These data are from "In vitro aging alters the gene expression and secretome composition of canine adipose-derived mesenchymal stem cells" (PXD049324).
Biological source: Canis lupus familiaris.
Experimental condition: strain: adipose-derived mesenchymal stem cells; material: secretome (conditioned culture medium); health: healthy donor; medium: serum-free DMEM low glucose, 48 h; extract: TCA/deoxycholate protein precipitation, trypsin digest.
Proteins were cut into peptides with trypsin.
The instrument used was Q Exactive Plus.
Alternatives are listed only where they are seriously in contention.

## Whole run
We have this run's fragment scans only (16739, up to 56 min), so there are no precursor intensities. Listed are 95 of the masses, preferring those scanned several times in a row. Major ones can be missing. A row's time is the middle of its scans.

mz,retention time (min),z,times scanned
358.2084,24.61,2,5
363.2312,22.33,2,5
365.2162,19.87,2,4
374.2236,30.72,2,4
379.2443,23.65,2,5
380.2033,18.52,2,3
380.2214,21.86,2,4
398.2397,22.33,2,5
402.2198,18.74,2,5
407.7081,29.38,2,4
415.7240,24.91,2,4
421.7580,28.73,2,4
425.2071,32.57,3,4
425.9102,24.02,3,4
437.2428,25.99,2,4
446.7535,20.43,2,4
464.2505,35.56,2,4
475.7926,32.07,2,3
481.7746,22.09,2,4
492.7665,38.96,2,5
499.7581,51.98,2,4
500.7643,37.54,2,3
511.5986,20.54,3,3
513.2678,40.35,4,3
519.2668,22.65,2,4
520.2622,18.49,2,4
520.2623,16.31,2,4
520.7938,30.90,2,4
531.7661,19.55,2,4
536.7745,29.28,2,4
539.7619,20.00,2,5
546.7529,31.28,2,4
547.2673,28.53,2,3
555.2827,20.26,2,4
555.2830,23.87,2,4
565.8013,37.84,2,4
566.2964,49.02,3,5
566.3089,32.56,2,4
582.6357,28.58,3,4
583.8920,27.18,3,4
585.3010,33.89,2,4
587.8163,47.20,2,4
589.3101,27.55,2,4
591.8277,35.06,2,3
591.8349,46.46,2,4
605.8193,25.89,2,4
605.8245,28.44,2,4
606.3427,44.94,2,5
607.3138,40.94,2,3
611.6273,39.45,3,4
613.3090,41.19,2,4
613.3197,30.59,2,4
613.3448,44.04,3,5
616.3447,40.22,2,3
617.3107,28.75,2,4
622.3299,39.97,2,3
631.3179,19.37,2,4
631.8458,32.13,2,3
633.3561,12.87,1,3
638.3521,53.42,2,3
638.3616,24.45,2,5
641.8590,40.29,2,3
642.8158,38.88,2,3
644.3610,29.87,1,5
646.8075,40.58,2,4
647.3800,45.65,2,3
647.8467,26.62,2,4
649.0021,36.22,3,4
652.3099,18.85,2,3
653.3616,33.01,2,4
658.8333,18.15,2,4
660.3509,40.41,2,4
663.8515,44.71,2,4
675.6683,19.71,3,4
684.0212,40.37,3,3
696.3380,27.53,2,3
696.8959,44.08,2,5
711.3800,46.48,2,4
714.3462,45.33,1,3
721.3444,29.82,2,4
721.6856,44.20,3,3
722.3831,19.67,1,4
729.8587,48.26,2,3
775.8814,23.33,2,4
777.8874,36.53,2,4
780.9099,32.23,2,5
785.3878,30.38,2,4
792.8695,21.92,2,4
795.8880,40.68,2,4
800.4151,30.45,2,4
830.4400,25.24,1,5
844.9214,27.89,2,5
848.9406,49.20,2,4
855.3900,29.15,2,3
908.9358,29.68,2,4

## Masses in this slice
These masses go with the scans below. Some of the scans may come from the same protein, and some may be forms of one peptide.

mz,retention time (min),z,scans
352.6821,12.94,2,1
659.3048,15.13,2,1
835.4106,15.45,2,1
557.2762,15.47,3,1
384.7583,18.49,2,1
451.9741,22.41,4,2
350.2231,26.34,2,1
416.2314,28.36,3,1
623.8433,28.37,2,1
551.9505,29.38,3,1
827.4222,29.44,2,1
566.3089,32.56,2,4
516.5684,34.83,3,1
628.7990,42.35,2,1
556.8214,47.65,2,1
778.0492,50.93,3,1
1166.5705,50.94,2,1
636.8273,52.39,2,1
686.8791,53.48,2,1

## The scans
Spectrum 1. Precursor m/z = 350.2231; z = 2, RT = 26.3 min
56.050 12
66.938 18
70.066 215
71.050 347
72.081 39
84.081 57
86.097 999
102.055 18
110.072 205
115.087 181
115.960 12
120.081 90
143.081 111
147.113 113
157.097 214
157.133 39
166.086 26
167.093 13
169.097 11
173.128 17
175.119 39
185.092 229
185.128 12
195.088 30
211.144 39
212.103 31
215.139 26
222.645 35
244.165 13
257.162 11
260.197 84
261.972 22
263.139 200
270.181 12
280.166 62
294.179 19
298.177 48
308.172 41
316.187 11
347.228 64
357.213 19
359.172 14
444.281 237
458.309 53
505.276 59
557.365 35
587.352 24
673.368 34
Call: AAIPSIK
Confidence: 98%
Protein: Phosphoglycerate kinase (PGK1, A0A8C0Z0D9)
Peak labels: {"147.113": "y1", "260.197": "y2", "347.228": "y3", "444.281": "y4", "222.645": "y4++", "557.365": "y5", "143.081": "b2", "270.181": "y5-H2O++", "115.087": "a2", "157.097": "int. PS-CO", "157.133": "int. AI-CO", "185.092": "int. PS", "185.128": "int. AI", "211.144": "int. IP", "280.166": "int. IPS-H2O", "298.177": "int. IPS", "70.066": "imm. P", "84.081": "imm. K-NH3", "86.097": "imm. L/I"}

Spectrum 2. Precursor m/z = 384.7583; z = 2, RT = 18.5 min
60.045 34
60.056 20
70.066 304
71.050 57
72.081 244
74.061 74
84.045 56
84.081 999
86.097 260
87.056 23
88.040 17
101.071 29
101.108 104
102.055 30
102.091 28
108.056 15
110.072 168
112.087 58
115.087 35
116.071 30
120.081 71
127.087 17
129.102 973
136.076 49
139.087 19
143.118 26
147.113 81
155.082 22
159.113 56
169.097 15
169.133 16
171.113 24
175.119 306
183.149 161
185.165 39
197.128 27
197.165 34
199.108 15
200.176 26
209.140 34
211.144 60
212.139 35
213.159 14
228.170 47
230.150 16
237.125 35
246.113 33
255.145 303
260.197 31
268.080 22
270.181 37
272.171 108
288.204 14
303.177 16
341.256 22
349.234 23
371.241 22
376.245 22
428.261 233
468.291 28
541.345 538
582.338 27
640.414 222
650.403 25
Call: KVIGVPR
Confidence: 99%
Protein: Insulin-like growth factor-binding protein 4 (RAPGEFL1, A0A8C0NGH5)
Peak labels: {"175.119": "y1", "272.171": "y2", "371.241": "y3", "428.261": "y4", "541.345": "y5", "640.414": "y6", "228.170": "b2", "341.256": "b3", "255.145": "y2-NH3", "211.144": "b2-NH3", "101.108": "a1", "200.176": "a2", "376.245": "precursor-NH3++", "143.118": "int. IG-CO", "169.133": "int. VP-CO", "171.113": "int. IG", "185.165": "int. VI-CO", "197.128": "int. VP", "213.159": "int. VI", "270.181": "int. VIG", "70.066": "imm. P", "72.081": "imm. V", "84.081": "imm. K-NH3", "86.097": "imm. L/I", "112.087": "imm. R-NH3"}

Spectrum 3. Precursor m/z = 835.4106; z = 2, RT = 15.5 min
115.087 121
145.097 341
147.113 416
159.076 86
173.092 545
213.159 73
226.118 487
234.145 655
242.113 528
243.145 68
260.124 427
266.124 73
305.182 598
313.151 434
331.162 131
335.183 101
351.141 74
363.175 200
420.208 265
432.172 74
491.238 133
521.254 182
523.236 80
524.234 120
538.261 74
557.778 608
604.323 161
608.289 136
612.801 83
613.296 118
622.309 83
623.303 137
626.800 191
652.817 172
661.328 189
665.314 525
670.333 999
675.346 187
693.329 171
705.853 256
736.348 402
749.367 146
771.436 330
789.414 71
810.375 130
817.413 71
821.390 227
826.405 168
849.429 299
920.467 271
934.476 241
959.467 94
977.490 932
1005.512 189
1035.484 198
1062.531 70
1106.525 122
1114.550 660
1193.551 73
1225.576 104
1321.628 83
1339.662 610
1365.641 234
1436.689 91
Call: TASAPQHGALAGSTDASK
Confidence: 99%
Protein: Filamin A (FLNA, A0A8C0TBZ3)
Peak labels: {"147.113": "y1", "234.145": "y2", "305.182": "y3", "420.208": "y4", "521.254": "y5", "608.289": "y6", "665.314": "y7", "736.348": "y8", "849.429": "y9", "920.467": "y10", "977.490": "y11", "1114.550": "y12", "557.778": "y12++", "1339.662": "y14", "670.333": "y14++", "705.853": "y15++", "749.367": "y16++", "173.092": "b2", "260.124": "b3", "331.162": "b4", "693.329": "b7", "821.390": "b9", "934.476": "b10", "1005.512": "b11", "1062.531": "b12", "1365.641": "b15", "1436.689": "b16", "1225.576": "y13-NH3", "612.801": "y13-H2O++", "613.296": "y13-NH3++", "661.328": "y14-H2O++", "242.113": "b3-H2O", "313.151": "b4-H2O", "538.261": "b6-H2O", "145.097": "a2", "826.405": "precursor-H2O++", "159.076": "int. AS", "226.118": "int. PQ", "266.124": "int. QH", "363.175": "int. PQH", "491.238": "int. PQHGA", "604.323": "int. PQHGAL"}

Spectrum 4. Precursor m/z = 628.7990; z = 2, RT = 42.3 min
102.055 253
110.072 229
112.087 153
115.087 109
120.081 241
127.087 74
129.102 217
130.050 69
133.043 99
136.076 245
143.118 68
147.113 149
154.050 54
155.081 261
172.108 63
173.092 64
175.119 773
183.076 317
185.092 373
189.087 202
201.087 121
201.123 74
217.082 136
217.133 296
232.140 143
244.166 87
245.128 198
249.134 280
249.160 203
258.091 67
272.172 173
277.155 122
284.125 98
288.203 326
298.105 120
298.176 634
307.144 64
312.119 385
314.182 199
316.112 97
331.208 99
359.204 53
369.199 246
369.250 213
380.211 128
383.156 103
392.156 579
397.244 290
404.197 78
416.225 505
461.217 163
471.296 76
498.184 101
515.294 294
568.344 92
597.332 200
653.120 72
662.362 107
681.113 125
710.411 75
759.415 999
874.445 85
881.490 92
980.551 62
Call: not identified

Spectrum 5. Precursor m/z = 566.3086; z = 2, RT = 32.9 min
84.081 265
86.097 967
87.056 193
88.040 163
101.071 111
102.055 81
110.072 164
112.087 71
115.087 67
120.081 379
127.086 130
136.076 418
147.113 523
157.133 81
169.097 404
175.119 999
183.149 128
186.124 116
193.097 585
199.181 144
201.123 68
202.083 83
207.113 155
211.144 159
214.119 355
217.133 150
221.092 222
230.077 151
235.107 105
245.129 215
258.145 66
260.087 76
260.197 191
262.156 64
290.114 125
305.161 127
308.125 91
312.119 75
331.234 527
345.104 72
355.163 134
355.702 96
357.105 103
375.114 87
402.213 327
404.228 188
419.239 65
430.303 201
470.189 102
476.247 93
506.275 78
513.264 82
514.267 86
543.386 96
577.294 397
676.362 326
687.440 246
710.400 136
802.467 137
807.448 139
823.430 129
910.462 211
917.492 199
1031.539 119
Call: VNDDGSLVALK isolated at M+1
Confidence: 99%
Protein: Cadherin-13 (CDH13, A0A8C0SZW7)
Peak labels: {"147.113": "y1", "260.197": "y2", "331.234": "y3", "430.303": "y4", "543.386": "y5", "687.440": "y7", "802.467": "y8", "917.492": "y9", "1031.539": "y10", "214.119": "b2", "312.119": "b3-NH3", "186.124": "a2", "258.145": "int. GSL", "260.087": "int. DGS", "345.104": "int. NDD", "375.114": "int. DDGS", "84.081": "imm. K-NH3", "86.097": "imm. L/I", "87.056": "imm. N", "88.040": "imm. D"}

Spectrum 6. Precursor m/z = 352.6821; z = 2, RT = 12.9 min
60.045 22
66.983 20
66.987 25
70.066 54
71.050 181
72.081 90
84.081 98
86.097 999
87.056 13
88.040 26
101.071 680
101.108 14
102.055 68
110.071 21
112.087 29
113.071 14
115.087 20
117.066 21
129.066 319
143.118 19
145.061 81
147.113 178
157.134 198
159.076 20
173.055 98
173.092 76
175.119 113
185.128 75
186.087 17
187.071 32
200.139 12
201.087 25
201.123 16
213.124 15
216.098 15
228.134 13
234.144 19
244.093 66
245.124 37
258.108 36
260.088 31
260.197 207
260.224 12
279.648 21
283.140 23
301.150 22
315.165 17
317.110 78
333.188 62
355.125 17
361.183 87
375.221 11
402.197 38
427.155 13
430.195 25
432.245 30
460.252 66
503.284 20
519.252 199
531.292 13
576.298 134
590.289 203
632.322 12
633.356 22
Call: GAGSGDLK
Confidence: 95%
Protein: Filamin A (FLNA, A0A8C0TBZ3)
Peak labels: {"147.113": "y1", "260.197": "y2", "375.221": "y3", "432.245": "y4", "576.298": "y6", "129.066": "b2", "186.087": "b3", "279.648": "y6-H2O++", "315.165": "y7-H2O++", "427.155": "b6-H2O", "101.071": "a2", "117.066": "int. GS-CO", "145.061": "int. GS", "173.055": "int. GD", "216.098": "int. AGS", "260.088": "int. SGD", "317.110": "int. GSGD", "60.045": "imm. S", "84.081": "imm. K-NH3", "86.097": "imm. L/I", "88.040": "imm. D", "101.108": "imm. K"}

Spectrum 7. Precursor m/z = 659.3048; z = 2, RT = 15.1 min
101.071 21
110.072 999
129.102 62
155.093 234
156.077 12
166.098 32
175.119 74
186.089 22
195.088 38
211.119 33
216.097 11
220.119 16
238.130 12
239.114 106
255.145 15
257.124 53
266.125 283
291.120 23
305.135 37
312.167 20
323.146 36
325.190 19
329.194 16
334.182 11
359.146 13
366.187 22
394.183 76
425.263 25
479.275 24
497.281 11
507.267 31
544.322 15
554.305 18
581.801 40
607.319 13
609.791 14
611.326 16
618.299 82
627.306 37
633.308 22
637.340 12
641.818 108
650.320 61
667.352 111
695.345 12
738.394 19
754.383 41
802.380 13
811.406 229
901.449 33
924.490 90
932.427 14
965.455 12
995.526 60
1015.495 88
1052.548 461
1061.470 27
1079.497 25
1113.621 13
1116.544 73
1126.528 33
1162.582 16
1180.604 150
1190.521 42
Call: HTNYTM[Oxidation]EHIR
Confidence: 99%
Protein: Actinin alpha 1 (ACTN1, A0A8C0SG02)
Peak labels: {"175.119": "y1", "425.263": "y3", "554.305": "y4", "802.380": "y6", "965.455": "y7", "1079.497": "y8", "239.114": "b2", "637.340": "y5-CH4SO", "738.394": "y6-CH4SO", "901.449": "y7-CH4SO", "1015.495": "y8-CH4SO", "1061.470": "y8-H2O", "1116.544": "y9-CH4SO", "211.119": "a2", "627.306": "precursor-CH4SO++", "110.072": "imm. H"}

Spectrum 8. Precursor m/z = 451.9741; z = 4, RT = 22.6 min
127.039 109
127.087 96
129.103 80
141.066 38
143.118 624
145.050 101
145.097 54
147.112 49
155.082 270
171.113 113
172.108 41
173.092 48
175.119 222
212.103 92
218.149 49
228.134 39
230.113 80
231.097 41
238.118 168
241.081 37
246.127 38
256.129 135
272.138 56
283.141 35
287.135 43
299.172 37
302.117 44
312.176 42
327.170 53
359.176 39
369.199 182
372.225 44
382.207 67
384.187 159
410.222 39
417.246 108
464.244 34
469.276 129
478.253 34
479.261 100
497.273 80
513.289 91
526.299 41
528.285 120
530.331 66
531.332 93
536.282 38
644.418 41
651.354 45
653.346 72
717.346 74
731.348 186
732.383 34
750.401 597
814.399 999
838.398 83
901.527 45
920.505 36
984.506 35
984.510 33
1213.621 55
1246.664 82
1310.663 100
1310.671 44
Call: unidentified

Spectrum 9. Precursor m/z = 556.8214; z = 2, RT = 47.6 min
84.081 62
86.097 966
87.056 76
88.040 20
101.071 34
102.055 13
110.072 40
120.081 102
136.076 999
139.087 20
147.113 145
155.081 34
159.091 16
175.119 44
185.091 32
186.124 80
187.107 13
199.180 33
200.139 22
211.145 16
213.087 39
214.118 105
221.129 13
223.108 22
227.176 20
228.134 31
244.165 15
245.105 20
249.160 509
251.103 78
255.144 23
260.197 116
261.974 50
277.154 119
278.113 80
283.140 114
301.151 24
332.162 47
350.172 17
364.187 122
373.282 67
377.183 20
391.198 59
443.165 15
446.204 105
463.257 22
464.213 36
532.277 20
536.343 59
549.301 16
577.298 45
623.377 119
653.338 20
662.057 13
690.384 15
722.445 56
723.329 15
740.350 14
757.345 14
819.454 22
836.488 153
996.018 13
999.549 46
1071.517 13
Call: LYNVSYLLK
Confidence: 99%
Protein: Filamin A (FLNA, A0A8C0TBZ3)
Peak labels: {"147.113": "y1", "260.197": "y2", "373.282": "y3", "536.343": "y4", "623.377": "y5", "722.445": "y6", "836.488": "y7", "999.549": "y8", "277.154": "b2", "391.198": "b3", "577.298": "b5", "819.454": "y7-NH3", "723.329": "b6-NH3", "249.160": "a2", "549.301": "a5", "186.124": "int. NV-CO", "187.107": "int. VS", "199.180": "int. LL-CO", "214.118": "int. NV", "223.108": "int. SY-CO", "227.176": "int. LL", "251.103": "int. SY", "278.113": "int. YN", "283.140": "int. NVS-H2O", "301.151": "int. NVS", "332.162": "int. VSY-H2O", "350.172": "int. VSY", "364.187": "int. SYL", "377.183": "int. YNV", "463.257": "int. VSYL", "464.213": "int. YNVS", "84.081": "imm. K-NH3", "86.097": "imm. L/I", "87.056": "imm. N", "136.076": "imm. Y"}

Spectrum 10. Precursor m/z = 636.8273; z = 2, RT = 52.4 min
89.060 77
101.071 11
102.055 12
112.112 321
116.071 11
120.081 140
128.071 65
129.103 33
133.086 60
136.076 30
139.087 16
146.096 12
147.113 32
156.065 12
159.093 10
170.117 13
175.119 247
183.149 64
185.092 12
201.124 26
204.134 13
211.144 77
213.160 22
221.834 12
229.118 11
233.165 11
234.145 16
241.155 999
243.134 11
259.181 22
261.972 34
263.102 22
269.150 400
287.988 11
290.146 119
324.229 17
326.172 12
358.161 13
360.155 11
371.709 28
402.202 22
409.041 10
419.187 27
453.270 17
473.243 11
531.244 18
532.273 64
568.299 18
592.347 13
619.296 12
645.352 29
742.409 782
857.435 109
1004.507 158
Call: [Delta:H(2)C(2)]-ELFDPIIEDR
Confidence: 90%
Protein: Creatine kinase B-type (CKB, P05124)
Peak labels: {"175.119": "y1", "290.146": "y2", "419.187": "y3", "532.273": "y4", "645.352": "y5", "742.409": "y6", "371.709": "y6++", "857.435": "y7", "1004.507": "y8", "156.065": "b1", "269.150": "b2", "531.244": "b4", "128.071": "a1", "241.155": "a2", "183.149": "int. PI-CO", "211.144": "int. PI", "243.134": "int. IE", "263.102": "int. FD", "324.229": "int. PII", "326.172": "int. DPI", "358.161": "int. IED", "360.155": "int. FDP", "453.270": "int. PIIE", "568.299": "int. PIIED", "102.055": "imm. E", "120.081": "imm. F"}

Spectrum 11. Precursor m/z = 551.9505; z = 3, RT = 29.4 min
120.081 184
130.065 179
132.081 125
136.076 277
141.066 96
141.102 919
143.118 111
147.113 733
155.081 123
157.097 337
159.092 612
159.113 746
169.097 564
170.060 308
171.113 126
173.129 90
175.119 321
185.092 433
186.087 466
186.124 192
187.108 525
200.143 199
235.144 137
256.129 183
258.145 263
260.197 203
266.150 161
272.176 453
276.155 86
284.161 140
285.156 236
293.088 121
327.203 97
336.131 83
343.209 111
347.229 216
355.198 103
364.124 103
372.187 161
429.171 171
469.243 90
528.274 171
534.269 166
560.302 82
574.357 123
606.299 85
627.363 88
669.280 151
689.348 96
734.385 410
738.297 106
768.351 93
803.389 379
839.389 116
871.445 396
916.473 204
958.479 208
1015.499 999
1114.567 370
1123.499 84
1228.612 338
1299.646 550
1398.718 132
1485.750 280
Call: APSVANVGSHC[Carbamidomethyl]NLSLK
Confidence: 99%
Protein: Filamin A (FLNA, A0A8C0TBZ3)
Peak labels: {"147.113": "y1", "260.197": "y2", "347.229": "y3", "574.357": "y5", "734.385": "y6", "871.445": "y7", "958.479": "y8", "1015.499": "y9", "1114.567": "y10", "1228.612": "y11", "1299.646": "y12", "1398.718": "y13", "1485.750": "y14", "528.274": "y15+++", "169.097": "b2", "256.129": "b3", "355.198": "b4", "606.299": "y11-NH3++", "141.102": "a2", "327.203": "a4", "143.118": "int. VA-CO", "157.097": "int. VG", "159.113": "int. SV-CO", "171.113": "int. VA", "185.092": "int. PS", "186.087": "int. AN", "187.108": "int. SV", "258.145": "int. SVA", "266.150": "int. PSV-H2O", "284.161": "int. PSV", "285.156": "int. VAN", "372.187": "int. SVAN", "469.243": "int. PSVAN"}

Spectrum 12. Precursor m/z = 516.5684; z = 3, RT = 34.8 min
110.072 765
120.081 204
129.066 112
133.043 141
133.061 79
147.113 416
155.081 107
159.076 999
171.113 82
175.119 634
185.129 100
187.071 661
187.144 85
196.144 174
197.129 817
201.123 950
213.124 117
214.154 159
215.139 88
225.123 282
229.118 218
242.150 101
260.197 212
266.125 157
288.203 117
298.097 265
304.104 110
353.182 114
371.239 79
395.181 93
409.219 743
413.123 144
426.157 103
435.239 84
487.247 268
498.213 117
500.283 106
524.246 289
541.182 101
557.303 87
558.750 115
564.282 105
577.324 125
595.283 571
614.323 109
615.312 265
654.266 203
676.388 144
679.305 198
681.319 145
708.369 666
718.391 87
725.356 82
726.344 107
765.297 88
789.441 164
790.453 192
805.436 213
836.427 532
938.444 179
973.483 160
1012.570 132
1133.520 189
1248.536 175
Call: GELDC[Carbamidomethyl]HQLADSFR
Confidence: 99%
Protein: Insulin-like growth factor-binding protein 4 (RAPGEFL1, A0A8C0NGH5)
Peak labels: {"175.119": "y1", "409.219": "y3", "524.246": "y4", "595.283": "y5", "708.369": "y6", "836.427": "y7", "973.483": "y8", "487.247": "y8++", "1133.520": "y9", "1248.536": "y10", "681.319": "y11++", "187.071": "b2", "558.750": "y9-NH3++", "159.076": "a2", "185.129": "int. LA", "201.123": "int. LD-CO", "214.154": "int. QL-CO", "229.118": "int. LD", "242.150": "int. QL", "266.125": "int. HQ", "298.097": "int. C[Carbamidomethyl]H", "413.123": "int. DC[Carbamidomethyl]H", "426.157": "int. C[Carbamidomethyl]HQ", "541.182": "int. DC[Carbamidomethyl]HQ", "110.072": "imm. H", "120.081": "imm. F", "133.043": "imm. C(cam)"}

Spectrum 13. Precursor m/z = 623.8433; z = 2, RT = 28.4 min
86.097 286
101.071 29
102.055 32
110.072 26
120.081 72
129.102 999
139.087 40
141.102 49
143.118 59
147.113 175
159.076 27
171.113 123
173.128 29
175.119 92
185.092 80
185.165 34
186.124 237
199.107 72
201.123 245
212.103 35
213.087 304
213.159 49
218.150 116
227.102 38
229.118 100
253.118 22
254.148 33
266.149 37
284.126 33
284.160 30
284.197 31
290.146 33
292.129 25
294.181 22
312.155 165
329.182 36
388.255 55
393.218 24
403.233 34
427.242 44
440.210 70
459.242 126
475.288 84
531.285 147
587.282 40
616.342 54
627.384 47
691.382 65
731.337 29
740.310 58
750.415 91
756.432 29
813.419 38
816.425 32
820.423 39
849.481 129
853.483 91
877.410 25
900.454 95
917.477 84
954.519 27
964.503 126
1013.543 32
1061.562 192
Call: GKPDVQFSGLAK
Confidence: 99%
Protein: Filamin A (FLNA, A0A8C0TBZ3)
Peak labels: {"147.113": "y1", "218.150": "y2", "388.255": "y4", "475.288": "y5", "750.415": "y7", "849.481": "y8", "964.503": "y9", "1061.562": "y10", "531.285": "y10++", "186.124": "b2", "129.102": "y1-H2O", "201.123": "y2-NH3", "266.149": "b3-NH3", "292.129": "int. FSG", "312.155": "int. PDV", "329.182": "int. SGLA", "587.282": "int. PDVQF", "86.097": "imm. L/I", "101.071": "imm. Q", "120.081": "imm. F"}

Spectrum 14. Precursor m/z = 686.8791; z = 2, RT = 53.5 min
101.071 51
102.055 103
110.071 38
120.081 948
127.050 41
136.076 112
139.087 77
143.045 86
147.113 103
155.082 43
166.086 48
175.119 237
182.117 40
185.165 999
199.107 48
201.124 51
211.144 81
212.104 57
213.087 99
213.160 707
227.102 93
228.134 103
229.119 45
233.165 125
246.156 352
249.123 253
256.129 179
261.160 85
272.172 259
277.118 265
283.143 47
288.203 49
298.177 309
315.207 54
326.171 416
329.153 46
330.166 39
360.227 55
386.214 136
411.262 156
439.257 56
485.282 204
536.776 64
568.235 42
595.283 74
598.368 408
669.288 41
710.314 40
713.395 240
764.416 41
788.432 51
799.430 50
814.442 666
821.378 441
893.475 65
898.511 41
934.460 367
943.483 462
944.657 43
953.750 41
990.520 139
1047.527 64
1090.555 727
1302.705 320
Call: no peptide assigned

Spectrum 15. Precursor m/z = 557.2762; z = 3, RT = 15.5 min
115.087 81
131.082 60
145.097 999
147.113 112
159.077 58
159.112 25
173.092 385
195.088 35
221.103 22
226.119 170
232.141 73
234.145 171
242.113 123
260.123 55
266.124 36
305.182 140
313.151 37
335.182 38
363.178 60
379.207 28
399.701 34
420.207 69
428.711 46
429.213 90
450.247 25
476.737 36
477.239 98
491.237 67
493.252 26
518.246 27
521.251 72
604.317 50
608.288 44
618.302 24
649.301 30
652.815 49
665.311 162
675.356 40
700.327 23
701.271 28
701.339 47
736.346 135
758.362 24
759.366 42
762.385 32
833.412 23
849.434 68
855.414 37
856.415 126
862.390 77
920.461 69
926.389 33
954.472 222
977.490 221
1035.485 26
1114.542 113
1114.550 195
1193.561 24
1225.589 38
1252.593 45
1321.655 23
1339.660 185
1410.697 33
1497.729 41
The same neutral mass as scan 3, at another charge and at about the same time. Recurring here: scan 3's y6, y7, y8, y9, y10, y11, y12 and y14.
Call: TASAPQHGALAGSTDASK
Confidence: 99%
Protein: Filamin A (FLNA, A0A8C0TBZ3)
Peak labels: {"147.113": "y1", "234.145": "y2", "305.182": "y3", "420.207": "y4", "521.251": "y5", "608.288": "y6", "665.311": "y7", "736.346": "y8", "849.434": "y9", "920.461": "y10", "977.490": "y11", "1114.550": "y12", "1339.660": "y14", "1410.697": "y15", "1497.729": "y16", "173.092": "b2", "260.123": "b3", "1225.589": "y13-NH3", "1321.655": "y14-H2O", "242.113": "b3-H2O", "313.151": "b4-H2O", "145.097": "a2", "131.082": "int. AS-CO", "159.077": "int. AS", "195.088": "int. HG", "226.119": "int. PQ", "266.124": "int. QH", "363.178": "int. PQH", "379.207": "int. HGAL", "491.237": "int. PQHGA", "604.317": "int. PQHGAL"}

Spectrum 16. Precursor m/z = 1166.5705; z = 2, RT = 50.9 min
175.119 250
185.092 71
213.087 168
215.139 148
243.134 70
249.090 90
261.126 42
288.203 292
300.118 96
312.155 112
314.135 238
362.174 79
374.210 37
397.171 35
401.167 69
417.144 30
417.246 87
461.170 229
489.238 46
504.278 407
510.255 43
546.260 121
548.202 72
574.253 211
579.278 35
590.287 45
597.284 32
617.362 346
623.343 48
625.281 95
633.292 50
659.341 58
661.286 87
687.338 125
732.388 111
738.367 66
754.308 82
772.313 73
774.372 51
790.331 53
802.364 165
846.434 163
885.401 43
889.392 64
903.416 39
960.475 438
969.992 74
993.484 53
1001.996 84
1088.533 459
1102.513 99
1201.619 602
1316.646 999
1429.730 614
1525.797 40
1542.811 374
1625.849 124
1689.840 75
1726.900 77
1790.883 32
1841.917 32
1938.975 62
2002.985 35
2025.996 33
Call: EISPDTM[Oxidation]LLDLQNNDISELR
Confidence: 99%
Protein: Biglycan (BGN, O02678)
Peak labels: {"175.119": "y1", "288.203": "y2", "417.246": "y3", "504.278": "y4", "617.362": "y5", "732.388": "y6", "846.434": "y7", "960.475": "y8", "1088.533": "y9", "1201.619": "y10", "1316.646": "y11", "1429.730": "y12", "1542.811": "y13", "1689.840": "y14", "1790.883": "y15", "2002.985": "y17", "1001.996": "y17++", "243.134": "b2", "790.331": "b7", "903.416": "b8", "1525.797": "y13-NH3", "1625.849": "y14-CH4SO", "1726.900": "y15-CH4SO", "1841.917": "y16-CH4SO", "1938.975": "y17-CH4SO", "969.992": "y17-CH4SO++", "993.484": "y17-NH3++", "312.155": "b3-H2O", "625.281": "b6-H2O", "772.313": "b7-H2O", "885.401": "b8-H2O", "215.139": "a2", "185.092": "int. SP", "213.087": "int. PD", "249.090": "int. TM[Oxidation]", "261.126": "int. M[Oxidation]L", "300.118": "int. SPD", "314.135": "int. PDT", "362.174": "int. TM[Oxidation]L", "374.210": "int. M[Oxidation]LL", "401.167": "int. SPDT", "461.170": "int. PDTM[Oxidation]", "489.238": "int. M[Oxidation]LLD", "574.253": "int. PDTM[Oxidation]L", "687.338": "int. PDTM[Oxidation]LL"}

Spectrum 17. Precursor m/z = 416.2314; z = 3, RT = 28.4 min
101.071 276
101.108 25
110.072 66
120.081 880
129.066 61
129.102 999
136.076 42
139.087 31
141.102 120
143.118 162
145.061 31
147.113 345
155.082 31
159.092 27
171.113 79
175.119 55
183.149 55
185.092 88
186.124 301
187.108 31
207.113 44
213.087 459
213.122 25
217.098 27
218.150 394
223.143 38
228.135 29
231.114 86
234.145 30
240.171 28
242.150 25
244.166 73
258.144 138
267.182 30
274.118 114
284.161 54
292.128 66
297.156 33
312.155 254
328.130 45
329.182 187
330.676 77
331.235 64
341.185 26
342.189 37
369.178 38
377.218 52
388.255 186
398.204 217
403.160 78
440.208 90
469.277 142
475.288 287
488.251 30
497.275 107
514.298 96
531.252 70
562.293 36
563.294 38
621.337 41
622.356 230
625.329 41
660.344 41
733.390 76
The same neutral mass as scan 13, in a different charge state and at about the same time. Shared peaks include scan 13's b2, y1, y2, y4 and y5.
Call: GKPDVQFSGLAK
Confidence: 99%
Protein: Filamin A (FLNA, A0A8C0TBZ3)
Peak labels: {"147.113": "y1", "218.150": "y2", "331.235": "y3", "388.255": "y4", "475.288": "y5", "622.356": "y6", "186.124": "b2", "398.204": "b4", "497.275": "b5", "625.329": "b6", "129.102": "y1-H2O", "733.390": "y7-NH3", "469.277": "a5", "242.150": "int. GLA", "258.144": "int. SGL", "274.118": "int. FSG-H2O", "292.128": "int. FSG", "312.155": "int. PDV", "329.182": "int. SGLA", "341.185": "int. KPD", "101.071": "imm. Q", "101.108": "imm. K", "120.081": "imm. F"}

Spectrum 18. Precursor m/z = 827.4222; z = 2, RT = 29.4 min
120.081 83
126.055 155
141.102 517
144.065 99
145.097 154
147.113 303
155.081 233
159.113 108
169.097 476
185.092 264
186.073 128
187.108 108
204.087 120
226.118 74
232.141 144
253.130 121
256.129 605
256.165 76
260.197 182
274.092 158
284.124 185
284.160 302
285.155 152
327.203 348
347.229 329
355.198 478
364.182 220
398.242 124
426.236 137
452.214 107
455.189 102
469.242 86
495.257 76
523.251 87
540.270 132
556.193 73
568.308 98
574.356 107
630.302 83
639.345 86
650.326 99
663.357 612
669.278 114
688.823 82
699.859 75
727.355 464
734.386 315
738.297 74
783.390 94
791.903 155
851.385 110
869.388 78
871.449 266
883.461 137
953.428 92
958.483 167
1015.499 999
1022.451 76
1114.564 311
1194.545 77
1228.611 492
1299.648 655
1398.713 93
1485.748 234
The same neutral mass as scan 11, in a different charge state and at about the same time. Shared peaks include scan 11's y7, y8, y9, y10, y11, y12, y13 and y14.
Call: APSVANVGSHC[Carbamidomethyl]NLSLK
Confidence: 99%
Protein: Filamin A (FLNA, A0A8C0TBZ3)
Peak labels: {"147.113": "y1", "260.197": "y2", "347.229": "y3", "574.356": "y5", "734.386": "y6", "871.449": "y7", "958.483": "y8", "1015.499": "y9", "1114.564": "y10", "1228.611": "y11", "1299.648": "y12", "650.326": "y12++", "1398.713": "y13", "699.859": "y13++", "1485.748": "y14", "791.903": "y15++", "169.097": "b2", "256.129": "b3", "355.198": "b4", "426.236": "b5", "639.345": "b7", "523.251": "b6-NH3", "452.214": "b10-NH3++", "688.823": "b14-H2O++", "141.102": "a2", "327.203": "a4", "398.242": "a5", "159.113": "int. SV-CO", "185.092": "int. PS", "187.108": "int. SV", "284.160": "int. PSV", "285.155": "int. VAN", "469.242": "int. PSVAN", "568.308": "int. PSVANV"}

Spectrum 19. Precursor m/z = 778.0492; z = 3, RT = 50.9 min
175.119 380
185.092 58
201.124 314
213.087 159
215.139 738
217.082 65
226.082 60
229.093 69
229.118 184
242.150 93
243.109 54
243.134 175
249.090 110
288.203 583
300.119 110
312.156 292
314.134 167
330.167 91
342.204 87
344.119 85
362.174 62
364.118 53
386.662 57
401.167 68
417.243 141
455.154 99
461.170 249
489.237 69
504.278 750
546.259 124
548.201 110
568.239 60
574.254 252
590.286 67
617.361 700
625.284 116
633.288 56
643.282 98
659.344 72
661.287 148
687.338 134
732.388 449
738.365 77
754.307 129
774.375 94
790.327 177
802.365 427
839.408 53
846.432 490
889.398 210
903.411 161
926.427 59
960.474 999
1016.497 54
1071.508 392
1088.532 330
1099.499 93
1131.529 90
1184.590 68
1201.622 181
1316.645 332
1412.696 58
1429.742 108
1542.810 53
The same neutral mass as scan 16, at another charge and at about the same time. Shared peaks include that scan's y5, y6, y7, y8, y9, y10, y11 and y13.
Call: EISPDTM[Oxidation]LLDLQNNDISELR
Confidence: 99%
Protein: Biglycan (BGN, O02678)
Peak labels: {"175.119": "y1", "288.203": "y2", "417.243": "y3", "504.278": "y4", "617.361": "y5", "732.388": "y6", "846.432": "y7", "960.474": "y8", "1088.532": "y9", "1201.622": "y10", "1316.645": "y11", "1542.810": "y13", "243.134": "b2", "330.167": "b3", "790.327": "b7", "903.411": "b8", "1016.497": "b9", "1131.529": "b10", "1071.508": "y9-NH3", "1184.590": "y10-NH3", "1412.696": "y12-NH3", "312.156": "b3-H2O", "625.284": "b6-H2O", "839.408": "b8-CH4SO", "215.139": "a2", "185.092": "int. SP", "201.124": "int. IS", "213.087": "int. PD", "217.082": "int. DT", "229.093": "int. NN", "229.118": "int. LD", "242.150": "int. LQ", "243.109": "int. QN", "249.090": "int. TM[Oxidation]", "300.119": "int. SPD", "314.134": "int. PDT", "342.204": "int. LLD", "344.119": "int. NND", "362.174": "int. TM[Oxidation]L", "364.118": "int. DTM[Oxidation]", "401.167": "int. SPDT", "461.170": "int. PDTM[Oxidation]", "489.237": "int. M[Oxidation]LLD", "574.254": "int. PDTM[Oxidation]L", "687.338": "int. PDTM[Oxidation]LL"}

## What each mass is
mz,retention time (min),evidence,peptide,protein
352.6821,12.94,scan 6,GAGSGDLK,FLNA
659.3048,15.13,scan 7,HTNYTM[Oxidation]EHIR,ACTN1
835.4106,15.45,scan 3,TASAPQHGALAGSTDASK,FLNA
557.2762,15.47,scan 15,TASAPQHGALAGSTDASK,FLNA
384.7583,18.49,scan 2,KVIGVPR,RAPGEFL1
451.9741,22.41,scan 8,unassigned,-
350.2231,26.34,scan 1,AAIPSIK,PGK1
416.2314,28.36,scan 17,GKPDVQFSGLAK,FLNA
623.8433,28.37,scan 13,GKPDVQFSGLAK,FLNA
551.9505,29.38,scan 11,APSVANVGSHC[Carbamidomethyl]NLSLK,FLNA
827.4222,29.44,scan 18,APSVANVGSHC[Carbamidomethyl]NLSLK,FLNA
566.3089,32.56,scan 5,VNDDGSLVALK isolated at M+1,CDH13
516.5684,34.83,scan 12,GELDC[Carbamidomethyl]HQLADSFR,RAPGEFL1
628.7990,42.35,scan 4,unassigned,-
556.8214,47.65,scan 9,LYNVSYLLK,FLNA
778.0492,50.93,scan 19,EISPDTM[Oxidation]LLDLQNNDISELR,BGN
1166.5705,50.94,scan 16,EISPDTM[Oxidation]LLDLQNNDISELR,BGN
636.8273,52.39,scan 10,[Delta:H(2)C(2)]-ELFDPIIEDR,CKB
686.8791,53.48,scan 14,unassigned,-

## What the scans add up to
- Scans 2 and 12: 2 peptides of Insulin-like growth factor-binding protein 4 (RAPGEFL1, A0A8C0NGH5). These scans cover residues 659-665 and 747-759 of its 760 residues.
- Scans 3, 6, 9, 11, 13, 15, 17 and 18: 5 peptides of Filamin A (FLNA, A0A8C0TBZ3). These scans cover residues 509-516, 905-916, 2150-2165, 2541-2558 and 2612-2620 of its 2646 residues.